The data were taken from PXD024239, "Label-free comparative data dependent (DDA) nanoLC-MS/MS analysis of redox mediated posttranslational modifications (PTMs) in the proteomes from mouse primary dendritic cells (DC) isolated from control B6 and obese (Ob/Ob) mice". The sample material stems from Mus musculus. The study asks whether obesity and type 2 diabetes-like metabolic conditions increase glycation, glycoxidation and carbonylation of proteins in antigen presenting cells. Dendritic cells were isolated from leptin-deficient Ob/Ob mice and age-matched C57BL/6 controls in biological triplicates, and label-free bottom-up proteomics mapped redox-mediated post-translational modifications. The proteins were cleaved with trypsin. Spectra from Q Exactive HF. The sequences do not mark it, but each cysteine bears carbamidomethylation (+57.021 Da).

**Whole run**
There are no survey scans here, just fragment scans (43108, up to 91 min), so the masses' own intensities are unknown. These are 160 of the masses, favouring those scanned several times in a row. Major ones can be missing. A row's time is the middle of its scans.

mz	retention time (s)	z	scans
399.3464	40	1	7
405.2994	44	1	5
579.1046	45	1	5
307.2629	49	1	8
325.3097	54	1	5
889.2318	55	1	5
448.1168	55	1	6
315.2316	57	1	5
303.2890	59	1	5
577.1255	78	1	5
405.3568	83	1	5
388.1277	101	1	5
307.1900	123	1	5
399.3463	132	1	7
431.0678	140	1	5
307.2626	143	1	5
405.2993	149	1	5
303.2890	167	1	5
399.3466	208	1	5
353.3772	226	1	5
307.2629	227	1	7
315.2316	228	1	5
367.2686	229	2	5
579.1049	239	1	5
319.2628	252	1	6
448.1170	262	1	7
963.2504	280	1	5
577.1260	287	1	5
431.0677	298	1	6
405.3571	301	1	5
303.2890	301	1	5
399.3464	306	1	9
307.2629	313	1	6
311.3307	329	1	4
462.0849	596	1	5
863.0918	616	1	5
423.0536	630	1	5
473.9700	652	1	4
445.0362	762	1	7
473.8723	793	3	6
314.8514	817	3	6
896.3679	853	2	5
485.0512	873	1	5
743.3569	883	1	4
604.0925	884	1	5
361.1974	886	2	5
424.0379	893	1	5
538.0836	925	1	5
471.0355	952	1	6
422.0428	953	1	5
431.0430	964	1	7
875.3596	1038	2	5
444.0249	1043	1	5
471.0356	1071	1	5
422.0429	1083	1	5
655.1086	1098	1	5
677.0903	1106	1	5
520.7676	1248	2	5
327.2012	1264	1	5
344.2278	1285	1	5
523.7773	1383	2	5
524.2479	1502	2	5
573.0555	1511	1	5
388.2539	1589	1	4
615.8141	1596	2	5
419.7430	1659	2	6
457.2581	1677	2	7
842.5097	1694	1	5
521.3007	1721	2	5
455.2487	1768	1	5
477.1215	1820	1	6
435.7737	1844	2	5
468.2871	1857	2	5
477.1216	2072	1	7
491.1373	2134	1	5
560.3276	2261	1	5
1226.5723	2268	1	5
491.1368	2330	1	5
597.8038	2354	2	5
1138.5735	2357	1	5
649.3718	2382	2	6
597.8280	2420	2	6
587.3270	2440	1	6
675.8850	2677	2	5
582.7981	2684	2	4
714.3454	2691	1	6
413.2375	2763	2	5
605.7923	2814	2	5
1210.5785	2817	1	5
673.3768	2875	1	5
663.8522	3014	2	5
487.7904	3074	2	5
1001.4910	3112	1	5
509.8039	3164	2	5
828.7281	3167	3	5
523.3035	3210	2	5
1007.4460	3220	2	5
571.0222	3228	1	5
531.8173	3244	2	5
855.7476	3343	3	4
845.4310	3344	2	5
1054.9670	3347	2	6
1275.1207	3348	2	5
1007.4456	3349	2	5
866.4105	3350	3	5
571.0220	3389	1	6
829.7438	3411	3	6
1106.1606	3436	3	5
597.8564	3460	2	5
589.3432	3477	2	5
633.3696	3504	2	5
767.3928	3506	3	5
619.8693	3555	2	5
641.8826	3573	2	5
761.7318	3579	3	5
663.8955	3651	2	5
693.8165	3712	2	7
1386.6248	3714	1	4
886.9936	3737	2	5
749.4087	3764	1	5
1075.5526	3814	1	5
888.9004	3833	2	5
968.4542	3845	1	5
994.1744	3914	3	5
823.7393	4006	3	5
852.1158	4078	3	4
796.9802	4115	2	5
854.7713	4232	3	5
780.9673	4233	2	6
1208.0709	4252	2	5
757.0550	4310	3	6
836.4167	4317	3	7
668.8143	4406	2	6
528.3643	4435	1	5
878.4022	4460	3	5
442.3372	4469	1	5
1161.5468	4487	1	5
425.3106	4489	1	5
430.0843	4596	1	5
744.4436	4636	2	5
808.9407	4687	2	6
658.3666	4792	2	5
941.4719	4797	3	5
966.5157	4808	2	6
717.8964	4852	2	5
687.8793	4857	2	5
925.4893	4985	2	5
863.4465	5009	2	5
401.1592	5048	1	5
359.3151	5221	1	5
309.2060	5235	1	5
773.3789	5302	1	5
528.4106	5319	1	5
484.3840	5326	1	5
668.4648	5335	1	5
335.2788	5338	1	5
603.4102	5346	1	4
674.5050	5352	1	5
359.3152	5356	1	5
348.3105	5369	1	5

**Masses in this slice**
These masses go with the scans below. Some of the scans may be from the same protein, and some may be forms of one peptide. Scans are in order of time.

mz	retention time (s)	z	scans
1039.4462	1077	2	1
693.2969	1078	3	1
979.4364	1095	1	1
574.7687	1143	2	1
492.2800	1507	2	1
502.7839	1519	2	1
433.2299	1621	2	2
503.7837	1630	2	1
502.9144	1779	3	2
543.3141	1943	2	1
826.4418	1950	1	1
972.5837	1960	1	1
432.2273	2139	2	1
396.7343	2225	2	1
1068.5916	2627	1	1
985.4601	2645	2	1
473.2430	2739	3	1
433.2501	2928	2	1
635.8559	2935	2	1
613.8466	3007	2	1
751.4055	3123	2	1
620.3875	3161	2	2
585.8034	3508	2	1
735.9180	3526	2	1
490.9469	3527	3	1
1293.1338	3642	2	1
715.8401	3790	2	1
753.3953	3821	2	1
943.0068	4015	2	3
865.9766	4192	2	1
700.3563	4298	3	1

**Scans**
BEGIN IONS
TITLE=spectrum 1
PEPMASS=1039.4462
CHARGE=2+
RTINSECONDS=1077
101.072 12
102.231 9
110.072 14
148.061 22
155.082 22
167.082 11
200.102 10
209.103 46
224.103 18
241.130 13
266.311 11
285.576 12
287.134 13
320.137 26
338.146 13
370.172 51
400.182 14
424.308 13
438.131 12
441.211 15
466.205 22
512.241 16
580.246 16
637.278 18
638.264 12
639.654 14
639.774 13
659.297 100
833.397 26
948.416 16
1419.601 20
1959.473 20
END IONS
Fragment annotation:
y1: 148.061
y7: 659.297
b2: 209.103
b3: 338.146
b4: 466.205
b5: 580.246
b6: 637.278
b8: 833.397
b9: 948.416
b14: 1419.601
y4-H2O: 400.182
b3-H2O: 320.137
int. GP: 155.082
int. QA: 200.102
int. SQA: 287.134
int. PGSQ: 370.172
int. PGSQA: 441.211
imm Q: 101.072
imm H: 110.072
Candidate sequences:
#1 HAEQNGPVDGQGDNPGSQAAE 90%
Source protein: Heat shock 70 kDa protein 4 (Hspa4, Q61316)

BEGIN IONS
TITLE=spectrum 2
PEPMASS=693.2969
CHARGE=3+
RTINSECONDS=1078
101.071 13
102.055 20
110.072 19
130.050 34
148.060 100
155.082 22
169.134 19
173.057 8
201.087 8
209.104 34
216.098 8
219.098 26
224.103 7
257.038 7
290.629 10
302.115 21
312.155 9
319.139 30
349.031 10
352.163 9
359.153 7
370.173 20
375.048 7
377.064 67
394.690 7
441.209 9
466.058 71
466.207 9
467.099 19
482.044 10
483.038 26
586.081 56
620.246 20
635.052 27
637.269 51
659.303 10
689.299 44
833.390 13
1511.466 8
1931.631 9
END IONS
Same neutral mass as scan 1, at another charge and at about the same time. Shared peaks include that scan's b2, b4, b6, b8, y1 and y7.
Fragment annotation:
y1: 148.060
y2: 219.098
y7: 659.303
b2: 209.104
b4: 466.207
b5 2+: 290.629
b6: 637.269
b6 2+: 319.139
b8: 833.390
y1-H2O: 130.050
y2-H2O: 201.087
b6-NH3: 620.246
b7-NH3 2+: 359.153
int. GP: 155.082
int. DG: 173.057
int. SQ: 216.098
int. PVD: 312.155
int. PGSQ: 370.173
int. PGSQA: 441.209
imm Q: 101.071
imm E: 102.055
imm H: 110.072
Candidate sequences:
#1 HAEQNGPVDGQGDNPGSQAAE 90%
Source protein: Heat shock 70 kDa protein 4 (Hspa4, Q61316)

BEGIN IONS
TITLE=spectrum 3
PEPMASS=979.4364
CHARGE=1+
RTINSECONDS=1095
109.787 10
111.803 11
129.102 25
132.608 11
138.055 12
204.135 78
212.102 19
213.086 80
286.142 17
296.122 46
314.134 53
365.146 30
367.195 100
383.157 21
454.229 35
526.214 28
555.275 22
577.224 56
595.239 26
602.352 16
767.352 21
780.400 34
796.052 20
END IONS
Fragment annotation:
y2: 204.135
y3: 367.195
y4: 454.229
y5: 555.275
y7: 767.352
b2: 213.086
b5: 526.214
y1-H2O: 129.102
b6-H2O: 595.239
int. TPD-H2O: 296.122
int. TPD: 314.134
Candidate sequences:
#1 [Gln->pyro-Glu]-QTPDTSYGK 99%
Source protein: F-BAR and double SH3 domains protein 2 (Fchsd2, Q3USJ8)

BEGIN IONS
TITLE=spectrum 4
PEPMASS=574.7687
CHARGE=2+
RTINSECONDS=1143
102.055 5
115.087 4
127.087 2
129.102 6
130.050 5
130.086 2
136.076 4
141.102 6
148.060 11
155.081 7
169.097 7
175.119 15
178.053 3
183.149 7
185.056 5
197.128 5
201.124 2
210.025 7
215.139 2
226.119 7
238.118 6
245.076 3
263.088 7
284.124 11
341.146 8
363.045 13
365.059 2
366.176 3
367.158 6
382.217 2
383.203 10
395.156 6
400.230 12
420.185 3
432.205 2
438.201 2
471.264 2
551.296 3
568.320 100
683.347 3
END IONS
Fragment annotation:
y1: 175.119
y3: 400.230
y4: 471.264
y5: 568.320
y6: 683.347
b4: 395.156
y3-H2O: 382.217
y3-NH3: 383.203
y5-NH3: 551.296
a4: 367.158
int. GP-CO: 127.087
int. PA-CO: 141.102
int. GP: 155.081
int. PA: 169.097
int. PQ: 226.119
int. EGP: 284.124
int. GPAD: 341.146
imm E: 102.055
Candidate sequences:
#1 [Gln->pyro-Glu]-QEGPADPAPQR 99%
Source protein: ATP-dependent RNA helicase DDX54 (Ddx54, Q8K4L0)

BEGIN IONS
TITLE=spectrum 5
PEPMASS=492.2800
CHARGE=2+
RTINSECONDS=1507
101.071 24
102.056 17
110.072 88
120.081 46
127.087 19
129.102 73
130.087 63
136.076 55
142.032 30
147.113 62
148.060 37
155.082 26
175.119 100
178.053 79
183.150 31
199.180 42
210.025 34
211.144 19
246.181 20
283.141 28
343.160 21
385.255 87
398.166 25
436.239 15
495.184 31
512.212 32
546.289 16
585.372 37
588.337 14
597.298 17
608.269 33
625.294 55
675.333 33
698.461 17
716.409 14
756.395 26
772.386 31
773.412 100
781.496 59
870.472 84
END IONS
Fragment annotation:
y1: 147.113
y2: 246.181
y5: 588.337
y7: 773.412
y8: 870.472
b2: 211.144
b6: 625.294
y1-H2O: 129.102
y1-NH3: 130.087
y7-NH3: 756.395
b6-NH3: 608.269
a2: 183.150
a6: 597.298
int. PGQ: 283.141
int. DNL: 343.160
int. PGQD: 398.166
int. PGQDN: 512.212
imm Q: 101.071
Candidate sequences:
#1 LPGQDNLVK 99%
Source protein: Rho GTPase-activating protein 25 (Arhgap25, Q8BYW1)

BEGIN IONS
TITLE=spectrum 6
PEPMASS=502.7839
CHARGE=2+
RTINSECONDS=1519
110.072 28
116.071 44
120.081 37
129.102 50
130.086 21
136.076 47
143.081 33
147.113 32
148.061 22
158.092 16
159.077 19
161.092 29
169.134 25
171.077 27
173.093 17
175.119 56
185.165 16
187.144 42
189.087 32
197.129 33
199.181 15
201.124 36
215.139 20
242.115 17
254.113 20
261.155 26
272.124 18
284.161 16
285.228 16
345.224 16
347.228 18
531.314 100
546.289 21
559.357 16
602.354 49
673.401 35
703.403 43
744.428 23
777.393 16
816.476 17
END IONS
Fragment annotation:
y1: 147.113
y3: 347.228
y5: 531.314
y6: 602.354
y7: 703.403
y8: 816.476
b2: 189.087
y1-H2O: 129.102
y1-NH3: 130.086
b2-H2O: 171.077
b3-H2O: 284.161
a2: 161.092
int. PSS-H2O: 254.113
int. PSS: 272.124
Candidate sequences:
#1 STLTAPSSLK 99%
Source protein: SEC24 homolog B, COPII coat complex component (Sec24b, Q80ZX0)

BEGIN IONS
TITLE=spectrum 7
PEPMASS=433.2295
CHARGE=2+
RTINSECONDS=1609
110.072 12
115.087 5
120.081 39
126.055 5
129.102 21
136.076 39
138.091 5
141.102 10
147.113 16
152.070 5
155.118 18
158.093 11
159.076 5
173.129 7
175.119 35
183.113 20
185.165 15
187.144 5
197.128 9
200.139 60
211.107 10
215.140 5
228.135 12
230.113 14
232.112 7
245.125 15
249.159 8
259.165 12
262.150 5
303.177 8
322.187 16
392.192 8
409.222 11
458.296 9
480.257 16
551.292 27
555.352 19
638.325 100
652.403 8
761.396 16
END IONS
Fragment annotation:
y1: 175.119
y2: 262.150
y3: 409.222
y4: 480.257
y5: 551.292
y6: 638.325
b2: 228.135
y1-NH3: 158.093
y2-NH3: 245.125
y3-NH3: 392.192
b2-NH3: 211.107
a2: 200.139
int. SA: 159.076
int. SAA: 230.113
imm F: 120.081
Candidate sequences:
#1 NLSAAFSR 99%
Source protein: Eukaryotic peptide chain release factor GTP-binding subunit ERF3A (Gspt1, Q8R050)

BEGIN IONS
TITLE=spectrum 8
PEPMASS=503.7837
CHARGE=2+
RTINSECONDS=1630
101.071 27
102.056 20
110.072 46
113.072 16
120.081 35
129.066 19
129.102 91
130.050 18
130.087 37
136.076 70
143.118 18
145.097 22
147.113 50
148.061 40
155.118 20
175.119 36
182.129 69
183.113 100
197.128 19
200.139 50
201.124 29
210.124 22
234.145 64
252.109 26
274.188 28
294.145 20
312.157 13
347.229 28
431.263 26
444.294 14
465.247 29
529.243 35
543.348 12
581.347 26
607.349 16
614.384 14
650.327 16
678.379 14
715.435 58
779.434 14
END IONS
Fragment annotation:
y1: 147.113
y2: 234.145
y3: 347.229
y5: 607.349
y6: 678.379
y7: 779.434
y1-H2O: 129.102
y1-NH3: 130.087
y5-CH4SO: 543.348
y6-CH4SO: 614.384
y7-CH4SO: 715.435
b2-H2O: 210.124
b3-NH3: 312.157
b5-H2O: 529.243
a1: 101.071
a2: 200.139
Candidate sequences:
#1 QVTAM[Oxidation]LLSK 99%
Source protein: Heat shock 70 kDa protein 4 (Hspa4, Q61316)

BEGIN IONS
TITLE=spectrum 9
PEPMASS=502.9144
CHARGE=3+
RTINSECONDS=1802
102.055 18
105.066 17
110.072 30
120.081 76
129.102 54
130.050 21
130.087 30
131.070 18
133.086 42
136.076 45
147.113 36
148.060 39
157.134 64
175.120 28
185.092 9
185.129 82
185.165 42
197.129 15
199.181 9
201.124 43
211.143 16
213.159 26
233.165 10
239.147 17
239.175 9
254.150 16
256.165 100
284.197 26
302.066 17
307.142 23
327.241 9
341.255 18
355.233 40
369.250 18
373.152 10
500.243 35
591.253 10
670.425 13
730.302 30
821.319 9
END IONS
Fragment annotation: -
Candidate sequences: no peptide assigned

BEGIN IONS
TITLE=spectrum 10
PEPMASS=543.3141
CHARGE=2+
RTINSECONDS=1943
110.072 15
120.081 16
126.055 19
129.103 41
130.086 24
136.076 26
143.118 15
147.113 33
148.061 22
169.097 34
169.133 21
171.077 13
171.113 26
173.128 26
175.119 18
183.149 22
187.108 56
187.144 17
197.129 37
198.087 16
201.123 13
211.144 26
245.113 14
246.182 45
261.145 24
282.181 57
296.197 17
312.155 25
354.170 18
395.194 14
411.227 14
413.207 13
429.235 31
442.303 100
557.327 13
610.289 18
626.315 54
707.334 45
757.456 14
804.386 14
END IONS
Fragment annotation:
y1: 147.113
y2: 246.182
y4: 442.303
y5: 557.327
y1-H2O: 129.103
y1-NH3: 130.086
b2-H2O: 198.087
b3-NH3: 312.155
b4-NH3: 413.207
b6-H2O: 626.315
int. PVV: 296.197
int. VDPV: 411.227
int. LTVD: 429.235
Candidate sequences:
#1 QSLTVDPVVK 99%
Source protein: Heat shock 70 kDa protein 4 (Hspa4, Q61316)

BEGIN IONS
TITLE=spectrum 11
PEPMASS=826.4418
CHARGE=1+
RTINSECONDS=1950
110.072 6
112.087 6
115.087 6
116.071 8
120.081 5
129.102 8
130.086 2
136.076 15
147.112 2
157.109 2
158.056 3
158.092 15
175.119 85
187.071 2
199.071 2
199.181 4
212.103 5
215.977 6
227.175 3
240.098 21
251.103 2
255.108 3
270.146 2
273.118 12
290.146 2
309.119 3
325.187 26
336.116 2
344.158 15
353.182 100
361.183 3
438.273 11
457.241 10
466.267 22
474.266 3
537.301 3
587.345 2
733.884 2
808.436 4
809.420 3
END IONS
Fragment annotation:
y1: 175.119
y2: 290.146
y3: 361.183
y4: 474.266
y5: 587.345
b2: 240.098
b3: 353.182
b4: 466.267
b5: 537.301
y1-H2O: 157.109
y4-NH3: 457.241
a2: 212.103
a3: 325.187
a4: 438.273
p-H2O: 808.436
p-NH3: 809.420
int. AD: 187.071
int. LL-CO: 199.181
int. LL: 227.175
imm R-NH3: 112.087
Candidate sequences:
#1 [Gln->pyro-Glu]-QQLLADR 99%
Source protein: SWI/SNF complex subunit SMARCC2 (Smarcc2, Q6PDG5)

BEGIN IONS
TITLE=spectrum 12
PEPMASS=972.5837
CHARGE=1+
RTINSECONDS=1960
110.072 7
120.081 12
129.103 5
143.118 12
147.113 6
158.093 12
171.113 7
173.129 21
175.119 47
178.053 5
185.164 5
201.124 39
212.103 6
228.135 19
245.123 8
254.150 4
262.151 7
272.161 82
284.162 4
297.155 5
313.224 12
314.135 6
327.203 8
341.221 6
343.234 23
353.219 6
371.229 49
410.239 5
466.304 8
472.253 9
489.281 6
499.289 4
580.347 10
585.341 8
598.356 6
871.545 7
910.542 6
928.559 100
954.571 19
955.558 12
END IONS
Fragment annotation:
y1: 175.119
y2: 262.151
y5: 489.281
y9: 871.545
b2: 201.124
b3: 272.161
b4: 371.229
b7: 598.356
y5-NH3: 472.253
y6-NH3: 585.341
b5-H2O: 466.304
b7-H2O: 580.347
a2: 173.129
a4: 343.234
p-H2O: 954.571
p-NH3: 955.558
int. VA-CO: 143.118
int. VA: 171.113
int. IGG: 228.135
int. VIGG: 327.203
int. AVIG: 341.221
Candidate sequences:
#1 TVAVIGGISR 99%
Source protein: Probable ATP-dependent RNA helicase DDX23 (Ddx23, D3Z0M9)

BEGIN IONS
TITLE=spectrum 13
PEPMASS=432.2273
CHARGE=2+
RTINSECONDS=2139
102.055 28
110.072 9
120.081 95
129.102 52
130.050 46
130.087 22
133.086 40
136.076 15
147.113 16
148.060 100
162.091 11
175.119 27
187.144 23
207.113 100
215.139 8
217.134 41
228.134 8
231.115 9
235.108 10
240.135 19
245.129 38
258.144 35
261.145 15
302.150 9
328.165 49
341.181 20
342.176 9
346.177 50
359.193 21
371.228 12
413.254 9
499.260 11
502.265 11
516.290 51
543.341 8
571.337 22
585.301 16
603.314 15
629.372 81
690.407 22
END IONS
Fragment annotation:
y1: 148.060
y2: 261.145
b2: 258.144
b4: 502.265
b5: 603.314
y1-H2O: 130.050
b2-H2O: 240.135
b5-H2O: 585.301
int. PFT-H2O: 328.165
int. PFT: 346.177
imm E: 102.055
imm F: 120.081
Candidate sequences:
#1 KEPFTLE 98%
Source protein: Heat shock 70 kDa protein 4 (Hspa4, Q61316)

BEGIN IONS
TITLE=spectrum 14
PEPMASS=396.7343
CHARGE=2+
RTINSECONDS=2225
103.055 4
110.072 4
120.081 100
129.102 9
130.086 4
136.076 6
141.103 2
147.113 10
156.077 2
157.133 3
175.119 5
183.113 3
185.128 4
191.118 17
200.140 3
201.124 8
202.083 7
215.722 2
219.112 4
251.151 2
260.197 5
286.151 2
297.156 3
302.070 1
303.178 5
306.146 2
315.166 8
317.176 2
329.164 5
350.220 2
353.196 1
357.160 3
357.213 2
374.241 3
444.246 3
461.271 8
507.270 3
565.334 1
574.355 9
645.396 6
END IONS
Fragment annotation:
y1: 147.113
y2: 260.197
y3: 374.241
y4: 461.271
y5: 574.355
y6: 645.396
b2: 219.112
y1-H2O: 129.102
y1-NH3: 130.086
y3-NH3: 357.213
y4-NH3: 444.246
a2: 191.118
int. AL-CO: 157.133
int. LS-H2O: 183.113
int. AL: 185.128
int. LS: 201.124
int. SN: 202.083
int. LSN-H2O: 297.156
int. LSN: 315.166
imm F: 120.081
Candidate sequences:
#1 FALSNLK 99%
Source protein: Probable ATP-dependent RNA helicase DDX23 (Ddx23, D3Z0M9)

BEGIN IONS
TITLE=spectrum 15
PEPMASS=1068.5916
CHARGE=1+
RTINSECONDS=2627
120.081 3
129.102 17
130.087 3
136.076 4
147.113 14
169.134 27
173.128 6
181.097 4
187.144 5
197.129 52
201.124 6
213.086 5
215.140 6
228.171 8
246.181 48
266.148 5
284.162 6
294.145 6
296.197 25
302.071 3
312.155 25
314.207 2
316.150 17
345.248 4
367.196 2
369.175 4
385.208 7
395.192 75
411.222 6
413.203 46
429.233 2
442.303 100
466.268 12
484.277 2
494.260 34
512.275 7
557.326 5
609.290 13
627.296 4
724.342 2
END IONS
Compared with scan 10, the neutral mass is about 17.03 Da lighter. Shared peaks include scan 10's y1, y2, y4 and y5.
Fragment annotation:
y1: 147.113
y2: 246.181
y3: 345.248
y4: 442.303
y5: 557.326
b3: 312.155
b4: 413.203
b5: 512.275
b6: 627.296
b7: 724.342
y1-H2O: 129.102
y2-H2O: 228.171
b5-H2O: 494.260
b6-H2O: 609.290
a3: 284.162
a4: 385.208
a5: 484.277
int. PV-CO: 169.134
int. SL-CO: 173.128
int. LT-CO: 187.144
int. PV: 197.129
int. SL: 201.124
int. DP: 213.086
int. LT: 215.140
int. PVV: 296.197
int. LTV: 314.207
int. TVD: 316.150
int. VDPV: 411.222
int. LTVD: 429.233
Candidate sequences:
#1 [Gln->pyro-Glu]-QSLTVDPVVK 99%
Source protein: Heat shock 70 kDa protein 4 (Hspa4, Q61316)

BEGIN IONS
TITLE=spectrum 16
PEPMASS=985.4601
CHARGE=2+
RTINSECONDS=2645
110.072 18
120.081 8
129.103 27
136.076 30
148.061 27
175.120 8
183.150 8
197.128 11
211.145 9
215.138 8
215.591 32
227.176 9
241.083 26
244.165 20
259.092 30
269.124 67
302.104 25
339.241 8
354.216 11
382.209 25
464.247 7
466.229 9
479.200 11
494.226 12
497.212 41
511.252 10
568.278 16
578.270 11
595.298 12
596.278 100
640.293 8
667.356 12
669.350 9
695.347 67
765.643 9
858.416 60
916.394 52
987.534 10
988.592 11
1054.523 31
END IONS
Fragment annotation:
y1: 148.061
y8: 916.394
b5: 497.212
b6: 596.278
b7: 695.347
b8: 858.416
b10: 1054.523
y2-H2O: 259.092
b5-H2O: 479.200
b6-H2O: 578.270
a7: 667.356
int. PV: 197.128
int. PGN: 269.124
int. PGNL: 382.209
int. PGNLE: 511.252
int. PGNLEE: 640.293
imm H: 110.072
imm Y: 136.076
Candidate sequences:
#1 SNASHVVYPVPGNLEEEE 90%
Source protein: SWI/SNF complex subunit SMARCC2 (Smarcc2, Q6PDG5)

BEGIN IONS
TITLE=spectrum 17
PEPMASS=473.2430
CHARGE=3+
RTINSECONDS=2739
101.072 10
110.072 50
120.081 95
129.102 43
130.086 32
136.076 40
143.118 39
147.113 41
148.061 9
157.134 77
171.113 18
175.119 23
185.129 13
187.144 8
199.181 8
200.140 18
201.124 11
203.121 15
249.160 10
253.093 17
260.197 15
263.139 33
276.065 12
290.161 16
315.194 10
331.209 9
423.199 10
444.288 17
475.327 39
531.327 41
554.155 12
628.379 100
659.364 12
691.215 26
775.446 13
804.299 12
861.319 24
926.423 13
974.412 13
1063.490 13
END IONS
Fragment annotation:
y1: 147.113
y2: 260.197
y3 2+: 187.144
y7: 926.423
y8: 1063.490
b2: 185.129
y1-H2O: 129.102
y1-NH3: 130.086
a2: 157.134
int. GLHD: 423.199
int. DYCD: 554.155
imm H: 110.072
imm Y: 136.076
Candidate sequences:
#1 ALGLHDYCDIIK 99%
Source protein: Bromodomain-containing protein 4 (Brd4, Q9ESU6)

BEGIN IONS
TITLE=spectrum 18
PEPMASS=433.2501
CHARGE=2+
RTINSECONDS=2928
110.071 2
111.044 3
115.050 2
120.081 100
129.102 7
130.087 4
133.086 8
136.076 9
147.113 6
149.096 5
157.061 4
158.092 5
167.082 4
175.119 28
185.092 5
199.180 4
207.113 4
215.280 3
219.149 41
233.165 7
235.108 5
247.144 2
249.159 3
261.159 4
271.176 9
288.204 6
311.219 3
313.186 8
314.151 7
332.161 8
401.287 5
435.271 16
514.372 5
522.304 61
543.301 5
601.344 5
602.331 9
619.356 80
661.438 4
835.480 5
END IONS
Fragment annotation:
y1: 175.119
y2: 288.204
y3: 435.271
y4: 522.304
y5: 619.356
b2: 247.144
y1-NH3: 158.092
y2-NH3: 271.176
y5-H2O: 601.344
y5-NH3: 602.331
a2: 219.149
int. PS-H2O: 167.082
int. PS: 185.092
int. SF-CO: 207.113
int. FL-CO: 233.165
int. SF: 235.108
int. FL: 261.159
int. PSF-H2O: 314.151
int. PSF: 332.161
imm F: 120.081
Candidate sequences:
#1 FVPSFLR 99%
Source protein: Eukaryotic peptide chain release factor GTP-binding subunit ERF3A (Gspt1, Q8R050) (or a close relative)

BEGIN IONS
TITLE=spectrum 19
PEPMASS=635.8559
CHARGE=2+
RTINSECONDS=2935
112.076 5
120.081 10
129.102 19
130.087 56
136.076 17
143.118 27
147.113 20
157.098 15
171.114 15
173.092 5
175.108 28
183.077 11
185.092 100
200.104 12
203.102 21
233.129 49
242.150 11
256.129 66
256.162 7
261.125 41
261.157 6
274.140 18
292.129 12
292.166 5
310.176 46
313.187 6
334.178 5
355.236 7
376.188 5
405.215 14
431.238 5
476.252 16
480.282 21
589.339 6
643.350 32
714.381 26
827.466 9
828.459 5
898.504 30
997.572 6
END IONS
Fragment annotation:
y1: 147.113
y2: 310.176
y4: 480.282
y5: 643.350
y6: 714.381
y7: 827.466
y8: 898.504
y9: 997.572
b2: 203.102
b3: 274.140
y1-H2O: 129.102
y1-NH3: 130.087
y2-H2O: 292.166
b2-H2O: 185.092
b3-H2O: 256.129
a2: 175.108
int. AV-CO: 143.118
int. AV: 171.114
int. TA: 173.092
int. AVA: 242.150
int. AYG: 292.129
int. YGI: 334.178
int. AVAL: 355.236
int. LAYG: 405.215
imm Y: 136.076
Candidate sequences:
#1 TTAVALAYGIYK 99%
Source protein: Heat shock 70 kDa protein 4 (Hspa4, Q61316) (or a close relative)

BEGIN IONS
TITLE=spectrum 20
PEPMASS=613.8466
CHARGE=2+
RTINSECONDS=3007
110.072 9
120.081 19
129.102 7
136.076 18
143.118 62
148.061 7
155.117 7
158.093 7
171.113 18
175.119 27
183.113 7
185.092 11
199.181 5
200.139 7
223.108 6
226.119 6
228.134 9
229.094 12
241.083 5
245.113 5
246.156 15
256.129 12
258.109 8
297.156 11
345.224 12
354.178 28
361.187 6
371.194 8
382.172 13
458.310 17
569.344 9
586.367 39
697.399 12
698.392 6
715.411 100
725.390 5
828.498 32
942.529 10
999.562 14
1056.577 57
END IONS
Fragment annotation:
y1: 175.119
y2: 246.156
y3: 345.224
y4: 458.310
y5: 586.367
y6: 715.411
y7: 828.498
y8: 942.529
y9: 999.562
y10: 1056.577
b2: 171.113
b3: 228.134
y1-NH3: 158.093
y5-NH3: 569.344
y6-H2O: 697.399
y6-NH3: 698.392
b5-NH3: 382.172
a2: 143.118
a3: 200.139
int. GGN: 229.094
int. EQ: 258.109
int. IEQ: 371.194
Candidate sequences:
#1 GLGGNIEQLVAR 99%
Source protein: Transportin-1 (Tnpo1, Q8BFY9)

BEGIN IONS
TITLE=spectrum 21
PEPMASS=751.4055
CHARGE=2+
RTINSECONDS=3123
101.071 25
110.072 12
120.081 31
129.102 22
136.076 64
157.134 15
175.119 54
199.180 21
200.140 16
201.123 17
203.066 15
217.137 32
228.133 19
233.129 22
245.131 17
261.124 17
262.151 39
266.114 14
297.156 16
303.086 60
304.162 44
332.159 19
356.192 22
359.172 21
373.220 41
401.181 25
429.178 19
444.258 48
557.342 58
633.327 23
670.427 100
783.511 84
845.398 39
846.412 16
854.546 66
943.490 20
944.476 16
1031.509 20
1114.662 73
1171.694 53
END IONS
Fragment annotation:
y1: 175.119
y3: 373.220
y4: 444.258
y5: 557.342
y6: 670.427
y7: 783.511
y8: 854.546
y10: 1114.662
y11: 1171.694
b2: 203.066
y3-NH3: 356.192
int. PY-CO: 233.129
int. PY: 261.124
int. PYA: 332.159
imm Q: 101.071
imm Y: 136.076
Candidate sequences:
#1 SDQGPYAIILAPTR 99%
Source protein: Probable ATP-dependent RNA helicase DDX23 (Ddx23, D3Z0M9)

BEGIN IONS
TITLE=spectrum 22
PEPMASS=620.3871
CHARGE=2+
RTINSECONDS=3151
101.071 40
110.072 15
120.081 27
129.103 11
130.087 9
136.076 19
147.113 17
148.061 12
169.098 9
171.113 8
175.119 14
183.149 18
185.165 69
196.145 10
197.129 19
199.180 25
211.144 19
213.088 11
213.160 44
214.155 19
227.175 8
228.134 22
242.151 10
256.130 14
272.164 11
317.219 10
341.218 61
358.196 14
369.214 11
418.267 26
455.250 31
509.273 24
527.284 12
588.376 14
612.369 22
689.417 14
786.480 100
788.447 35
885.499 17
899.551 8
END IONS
Fragment annotation:
y1: 147.113
y3: 317.219
y4: 418.267
y6: 588.376
y7: 689.417
y8: 786.480
y9: 899.551
b2: 213.160
b3: 341.218
y1-H2O: 129.103
y1-NH3: 130.087
a2: 185.165
int. GL: 171.113
int. LP-CO: 183.149
int. LP: 211.144
int. QL-CO: 214.155
int. VQ: 228.134
int. QL: 242.151
int. PTG: 256.130
int. LPTG: 369.214
int. PTGLTG: 527.284
imm Q: 101.071
Candidate sequences:
#1 IVQLPTGLTGIK 99%
Source protein: Heat shock 70 kDa protein 4 (Hspa4, Q61316)

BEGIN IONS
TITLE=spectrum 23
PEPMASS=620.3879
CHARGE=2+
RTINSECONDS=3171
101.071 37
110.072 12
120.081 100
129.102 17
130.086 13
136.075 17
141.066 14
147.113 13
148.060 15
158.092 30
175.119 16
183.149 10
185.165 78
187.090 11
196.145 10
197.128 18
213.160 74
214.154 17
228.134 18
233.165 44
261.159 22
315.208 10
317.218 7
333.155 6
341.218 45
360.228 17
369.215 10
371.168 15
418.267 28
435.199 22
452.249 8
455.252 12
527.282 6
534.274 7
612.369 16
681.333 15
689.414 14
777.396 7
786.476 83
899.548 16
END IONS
The same precursor as scan 22 and at about the same time. Recurring here: scan 22's b2, b3, y1, y3, y4, y7, y8 and y9.
Fragment annotation:
y1: 147.113
y3: 317.218
y4: 418.267
y7: 689.414
y8: 786.476
y9: 899.548
b2: 213.160
b3: 341.218
y1-H2O: 129.102
y1-NH3: 130.086
a2: 185.165
int. LPTG: 369.215
int. PTGLTG: 527.282
imm Q: 101.071
Candidate sequences:
#1 IVQLPTGLTGIK 99%
Source protein: Heat shock 70 kDa protein 4 (Hspa4, Q61316)

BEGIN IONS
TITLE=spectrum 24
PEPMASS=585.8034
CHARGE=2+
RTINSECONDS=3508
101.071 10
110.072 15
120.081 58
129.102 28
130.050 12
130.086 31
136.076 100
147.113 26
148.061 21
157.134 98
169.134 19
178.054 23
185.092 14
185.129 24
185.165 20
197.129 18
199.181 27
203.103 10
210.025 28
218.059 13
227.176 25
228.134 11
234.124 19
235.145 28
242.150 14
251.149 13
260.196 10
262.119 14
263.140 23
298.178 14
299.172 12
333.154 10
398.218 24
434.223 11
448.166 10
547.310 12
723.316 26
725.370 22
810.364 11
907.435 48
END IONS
Fragment annotation:
y1: 147.113
y2: 260.196
y6: 725.370
b2: 185.129
b3: 299.172
b7: 810.364
y1-H2O: 129.102
y1-NH3: 130.086
a2: 157.134
imm F: 120.081
Candidate sequences:
#1 AINFGCFTIK 99%
Source protein: Tyrosine-protein kinase Lyn (Lyn, P25911)

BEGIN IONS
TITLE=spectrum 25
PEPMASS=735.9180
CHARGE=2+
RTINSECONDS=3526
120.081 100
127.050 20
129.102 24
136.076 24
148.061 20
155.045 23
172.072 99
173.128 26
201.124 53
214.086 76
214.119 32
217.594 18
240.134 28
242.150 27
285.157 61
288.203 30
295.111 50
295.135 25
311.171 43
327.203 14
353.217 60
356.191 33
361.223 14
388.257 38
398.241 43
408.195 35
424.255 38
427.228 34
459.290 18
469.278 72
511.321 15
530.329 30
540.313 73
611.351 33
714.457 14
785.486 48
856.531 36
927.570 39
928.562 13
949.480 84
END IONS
Fragment annotation:
y4: 388.257
y5: 459.290
y6: 530.329
y8: 714.457
y9: 785.486
y10: 856.531
y11: 927.570
b2: 172.072
b3: 285.157
y1-H2O: 129.102
b2-NH3: 155.045
int. AAA: 214.119
int. AAV: 242.150
int. AAAL: 327.203
Candidate sequences:
#1 GNLSTAAAAALAAAAVK 99%
Source protein: SWI/SNF complex subunit SMARCC2 (Smarcc2, Q6PDG5)

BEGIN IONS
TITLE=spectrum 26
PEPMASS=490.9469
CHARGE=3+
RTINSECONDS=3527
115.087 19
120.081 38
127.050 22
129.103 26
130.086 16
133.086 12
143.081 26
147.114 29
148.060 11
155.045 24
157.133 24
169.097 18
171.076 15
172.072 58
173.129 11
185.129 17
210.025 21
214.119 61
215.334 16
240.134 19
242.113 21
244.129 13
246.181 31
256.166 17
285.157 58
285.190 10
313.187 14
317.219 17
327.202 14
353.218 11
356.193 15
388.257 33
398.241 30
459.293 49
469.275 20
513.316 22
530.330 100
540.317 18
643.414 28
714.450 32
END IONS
Same neutral mass as scan 25, at another charge and at about the same time. Shared peaks include that scan's b2, b3, y4, y5, y6 and y8.
Fragment annotation:
y1: 147.114
y2: 246.181
y3: 317.219
y4: 388.257
y5: 459.293
y6: 530.330
y7: 643.414
y8: 714.450
b2: 172.072
b3: 285.157
y1-H2O: 129.103
y1-NH3: 130.086
b2-NH3: 155.045
int. AA-CO: 115.087
int. AA: 143.081
int. AL-CO: 157.133
int. AL: 185.129
int. AAA: 214.119
int. TAA: 244.129
int. AAL: 256.166
int. AAAV: 313.187
int. AAAL: 327.202
Candidate sequences:
#1 GNLSTAAAAALAAAAVK 99%
Source protein: SWI/SNF complex subunit SMARCC2 (Smarcc2, Q6PDG5)

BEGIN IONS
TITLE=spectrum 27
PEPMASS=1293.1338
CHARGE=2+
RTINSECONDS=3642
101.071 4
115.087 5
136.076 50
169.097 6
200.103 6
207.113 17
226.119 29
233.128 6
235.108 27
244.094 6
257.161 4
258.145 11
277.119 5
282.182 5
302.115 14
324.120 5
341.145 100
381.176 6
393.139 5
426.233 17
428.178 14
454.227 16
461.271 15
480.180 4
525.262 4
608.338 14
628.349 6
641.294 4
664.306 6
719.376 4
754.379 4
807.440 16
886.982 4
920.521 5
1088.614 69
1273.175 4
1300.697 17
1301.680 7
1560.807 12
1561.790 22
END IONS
Fragment annotation:
y4: 461.271
y5: 608.338
y7: 807.440
y8: 920.521
y10: 1088.614
y12: 1300.697
y14: 1560.807
b2: 235.108
y2-H2O: 257.161
y2-NH3: 258.145
y6-NH3: 719.376
a2: 207.113
int. PA: 169.097
int. AQ: 200.103
int. PQ: 226.119
int. QD: 244.094
int. PAI: 282.182
int. PQD: 341.145
int. PDPA: 381.176
int. SPQD: 428.178
int. PQDL: 454.227
int. PAIAQF: 628.349
int. PYPDPA: 641.294
imm Q: 101.071
imm Y: 136.076
Candidate sequences:
#1 AYYSSPQDLPYPDPAIAQFSVQK 90%
Source protein: Heat shock 70 kDa protein 4 (Hspa4, Q61316)

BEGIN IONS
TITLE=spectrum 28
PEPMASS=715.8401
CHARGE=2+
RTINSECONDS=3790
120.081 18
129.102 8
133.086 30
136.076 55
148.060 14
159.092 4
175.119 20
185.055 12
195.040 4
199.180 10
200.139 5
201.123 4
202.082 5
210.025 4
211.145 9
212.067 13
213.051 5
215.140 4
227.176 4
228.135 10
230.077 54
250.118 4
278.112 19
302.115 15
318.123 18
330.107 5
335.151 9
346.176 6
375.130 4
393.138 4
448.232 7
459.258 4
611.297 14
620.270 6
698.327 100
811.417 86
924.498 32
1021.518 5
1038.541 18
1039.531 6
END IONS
Fragment annotation:
y1: 175.119
y2: 335.151
y3: 448.232
y4: 611.297
y5: 698.327
y6: 811.417
y7: 924.498
y8: 1038.541
b2: 230.077
b3: 393.138
b5: 620.270
y2-NH3: 318.123
y8-NH3: 1021.518
b2-H2O: 212.067
b2-NH3: 213.051
b3-H2O: 375.130
a2: 202.082
int. LL-CO: 199.180
int. NL-CO: 200.139
int. LS: 201.123
int. LL: 227.176
int. NL: 228.135
int. NY-CO: 250.118
int. NY: 278.112
imm Y: 136.076
Candidate sequences:
#1 DNYNLLSYICR 99%
Source protein: Rho GTPase-activating protein 25 (Arhgap25, Q8BYW1)

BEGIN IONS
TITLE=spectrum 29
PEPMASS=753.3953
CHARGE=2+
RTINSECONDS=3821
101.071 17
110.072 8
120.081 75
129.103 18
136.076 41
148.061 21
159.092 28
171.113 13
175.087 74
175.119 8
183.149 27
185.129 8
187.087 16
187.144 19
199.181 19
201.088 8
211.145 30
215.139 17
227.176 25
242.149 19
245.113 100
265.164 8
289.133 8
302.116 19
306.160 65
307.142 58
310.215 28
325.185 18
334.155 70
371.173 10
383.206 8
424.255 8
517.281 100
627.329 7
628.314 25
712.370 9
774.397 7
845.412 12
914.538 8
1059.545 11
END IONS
Fragment annotation:
y2: 307.142
y4: 517.281
y6: 774.397
y7: 845.412
y9: 1059.545
b2: 334.155
y1-H2O: 129.103
y2-H2O: 289.133
y5-NH3: 628.314
a2: 306.160
int. PI-CO: 183.149
int. LA: 185.129
int. LT-CO: 187.144
int. AE: 201.088
int. PI: 211.145
int. LT: 215.139
int. PIC: 371.173
imm Q: 101.071
imm F: 120.081
imm W: 159.092
Candidate sequences:
#1 FWLTLAEQPICK 99%
Source protein: Transportin-1 (Tnpo1, Q8BFY9) (or a close relative)

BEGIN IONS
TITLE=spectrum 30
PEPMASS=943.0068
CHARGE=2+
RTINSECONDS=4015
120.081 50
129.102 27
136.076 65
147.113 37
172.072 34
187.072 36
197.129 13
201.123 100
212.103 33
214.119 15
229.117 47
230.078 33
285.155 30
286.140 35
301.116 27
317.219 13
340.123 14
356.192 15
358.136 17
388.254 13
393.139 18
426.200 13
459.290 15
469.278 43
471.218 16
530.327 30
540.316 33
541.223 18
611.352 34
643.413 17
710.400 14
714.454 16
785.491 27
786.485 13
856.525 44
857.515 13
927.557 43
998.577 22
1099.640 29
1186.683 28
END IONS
Relative to scan 25, the neutral mass is about 414.18 Da heavier. Shared peaks include that scan's y4, y5, y6, y8, y9, y10 and y11.
Fragment annotation:
y1: 147.113
y3: 317.219
y4: 388.254
y5: 459.290
y6: 530.327
y7: 643.413
y8: 714.454
y9: 785.491
y10: 856.525
y11: 927.557
y13: 1099.640
y14: 1186.683
b2: 229.117
b3: 286.140
y1-H2O: 129.102
a2: 201.123
int. GN: 172.072
int. GE: 187.072
int. AAA: 214.119
int. GNL: 285.155
int. EGN: 301.116
int. GEGN: 358.136
Candidate sequences:
#1 DIGEGNLSTAAAAALAAAAVK 99%
Source protein: SWI/SNF complex subunit SMARCC2 (Smarcc2, Q6PDG5)

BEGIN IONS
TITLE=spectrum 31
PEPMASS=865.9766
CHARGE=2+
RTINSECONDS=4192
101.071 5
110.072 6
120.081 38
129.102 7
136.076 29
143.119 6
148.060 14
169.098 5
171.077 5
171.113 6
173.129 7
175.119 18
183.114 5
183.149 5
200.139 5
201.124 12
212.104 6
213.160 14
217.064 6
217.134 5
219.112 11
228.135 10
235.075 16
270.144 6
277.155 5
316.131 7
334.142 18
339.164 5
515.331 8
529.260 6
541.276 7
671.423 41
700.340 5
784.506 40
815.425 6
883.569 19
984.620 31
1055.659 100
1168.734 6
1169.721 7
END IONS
Fragment annotation:
y1: 175.119
y4: 515.331
y6: 671.423
y7: 784.506
y8: 883.569
y9: 984.620
y10: 1055.659
y11: 1168.734
b2: 235.075
b3: 334.142
b2-CH4SO: 171.077
b2-H2O: 217.064
b3-CH4SO: 270.144
b3-H2O: 316.131
int. IG-CO: 143.119
int. IG: 171.113
int. TV-CO: 173.129
int. TV-H2O: 183.114
int. NL-CO: 200.139
int. TV: 201.124
int. VI: 213.160
int. NL: 228.135
Candidate sequences:
#1 M[Oxidation]SVDNLATVIGVNLIR 99%
Source protein: Rho GTPase-activating protein 25 (Arhgap25, Q8BYW1)

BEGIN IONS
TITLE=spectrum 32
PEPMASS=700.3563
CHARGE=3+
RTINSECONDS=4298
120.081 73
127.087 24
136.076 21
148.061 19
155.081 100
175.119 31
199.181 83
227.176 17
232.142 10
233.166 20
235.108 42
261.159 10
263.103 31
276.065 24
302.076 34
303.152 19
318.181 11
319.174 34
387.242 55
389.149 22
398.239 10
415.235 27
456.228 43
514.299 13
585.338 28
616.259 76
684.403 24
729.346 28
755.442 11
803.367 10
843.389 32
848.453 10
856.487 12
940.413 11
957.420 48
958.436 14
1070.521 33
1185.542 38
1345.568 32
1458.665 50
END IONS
Fragment annotation:
y1: 175.119
y2: 232.142
y3: 319.174
y4: 456.228
y5: 616.259
y6: 729.346
y7: 843.389
y8: 957.420
y9: 1070.521
y10: 1185.542
y11: 1345.568
y12: 1458.665
b2: 227.176
y8-NH3: 940.413
a2: 199.181
int. PG-CO: 127.087
int. PG: 155.081
int. FI-CO: 233.166
int. FI: 261.159
int. CD: 276.065
int. GFI: 318.181
int. LCD: 389.149
int. LPGF: 415.235
imm F: 120.081
Candidate sequences:
#1 ILPGFILCDLNNLCHSGR 99%
Source protein: Eukaryotic peptide chain release factor GTP-binding subunit ERF3A (Gspt1, Q8R050)

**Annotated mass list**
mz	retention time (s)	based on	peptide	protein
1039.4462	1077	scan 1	HAEQNGPVDGQGDNPGSQAAE	Hspa4
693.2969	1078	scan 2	HAEQNGPVDGQGDNPGSQAAE	Hspa4
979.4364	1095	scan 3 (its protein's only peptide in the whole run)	[Gln->pyro-Glu]-QTPDTSYGK	Fchsd2 (rests on one peptide)
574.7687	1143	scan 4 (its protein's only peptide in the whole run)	[Gln->pyro-Glu]-QEGPADPAPQR	Ddx54 (rests on one peptide)
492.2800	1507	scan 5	LPGQDNLVK	Arhgap25
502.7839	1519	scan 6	STLTAPSSLK	Sec24b
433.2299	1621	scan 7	NLSAAFSR	Gspt1
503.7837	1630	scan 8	QVTAM[Oxidation]LLSK	Hspa4
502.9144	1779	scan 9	unknown	-
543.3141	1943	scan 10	QSLTVDPVVK	Hspa4
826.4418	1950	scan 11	[Gln->pyro-Glu]-QQLLADR	Smarcc2
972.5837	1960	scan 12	TVAVIGGISR	Ddx23
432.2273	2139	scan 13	KEPFTLE	Hspa4
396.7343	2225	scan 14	FALSNLK	Ddx23
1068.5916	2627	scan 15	[Gln->pyro-Glu]-QSLTVDPVVK	Hspa4
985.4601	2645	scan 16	SNASHVVYPVPGNLEEEE	Smarcc2
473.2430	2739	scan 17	ALGLHDYCDIIK	Brd4
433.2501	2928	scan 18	FVPSFLR	Gspt1 (or a close relative)
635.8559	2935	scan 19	TTAVALAYGIYK	Hspa4 (or a close relative)
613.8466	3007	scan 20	GLGGNIEQLVAR	Tnpo1
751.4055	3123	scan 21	SDQGPYAIILAPTR	Ddx23
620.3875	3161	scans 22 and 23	IVQLPTGLTGIK	Hspa4
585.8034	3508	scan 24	AINFGCFTIK	Lyn
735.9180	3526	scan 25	GNLSTAAAAALAAAAVK	Smarcc2
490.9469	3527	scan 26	GNLSTAAAAALAAAAVK	Smarcc2
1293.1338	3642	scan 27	AYYSSPQDLPYPDPAIAQFSVQK	Hspa4
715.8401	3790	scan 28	DNYNLLSYICR	Arhgap25
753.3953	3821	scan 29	FWLTLAEQPICK	Tnpo1 (or a close relative)
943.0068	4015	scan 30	DIGEGNLSTAAAAALAAAAVK	Smarcc2
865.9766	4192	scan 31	M[Oxidation]SVDNLATVIGVNLIR	Arhgap25
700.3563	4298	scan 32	ILPGFILCDLNNLCHSGR	Gspt1

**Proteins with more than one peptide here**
- Scans 1, 2, 8, 10, 13, 15, 19, 22, 23 and 27: 7 peptides of Heat shock 70 kDa protein 4 (Hspa4, Q61316). These scans cover residues 91-102, 116-124, 174-185, 437-466, 756-765 and 800-820 of its 841 residues. 1 of the peptides could also come from a close relative.
- Scans 5, 28 and 31: 3 peptides of Rho GTPase-activating protein 25 (Arhgap25, Q8BYW1). These scans cover residues 201-209, 284-294 and 308-323 of its 648 residues.
- Scans 7, 18 and 32: 3 peptides of Eukaryotic peptide chain release factor GTP-binding subunit ERF3A (Gspt1, Q8R050). These scans cover residues 60-67, 85-91 and 511-528 of its 636 residues. 1 of the peptides could also come from a close relative.
- Scans 11, 16, 25, 26 and 30: 4 peptides of SWI/SNF complex subunit SMARCC2 (Smarcc2, Q6PDG5). These scans cover residues 172-189, 852-872 and 925-931 of its 1213 residues.
- Scans 12, 14 and 21: 3 peptides of Probable ATP-dependent RNA helicase DDX23 (Ddx23, D3Z0M9). These scans cover residues 464-477, 498-507 and 704-710 of its 819 residues.
- Scans 20 and 29: 2 peptides of Transportin-1 (Tnpo1, Q8BFY9). These scans cover residues 287-298 and 662-673 of its 898 residues. 1 of the peptides could also come from a close relative.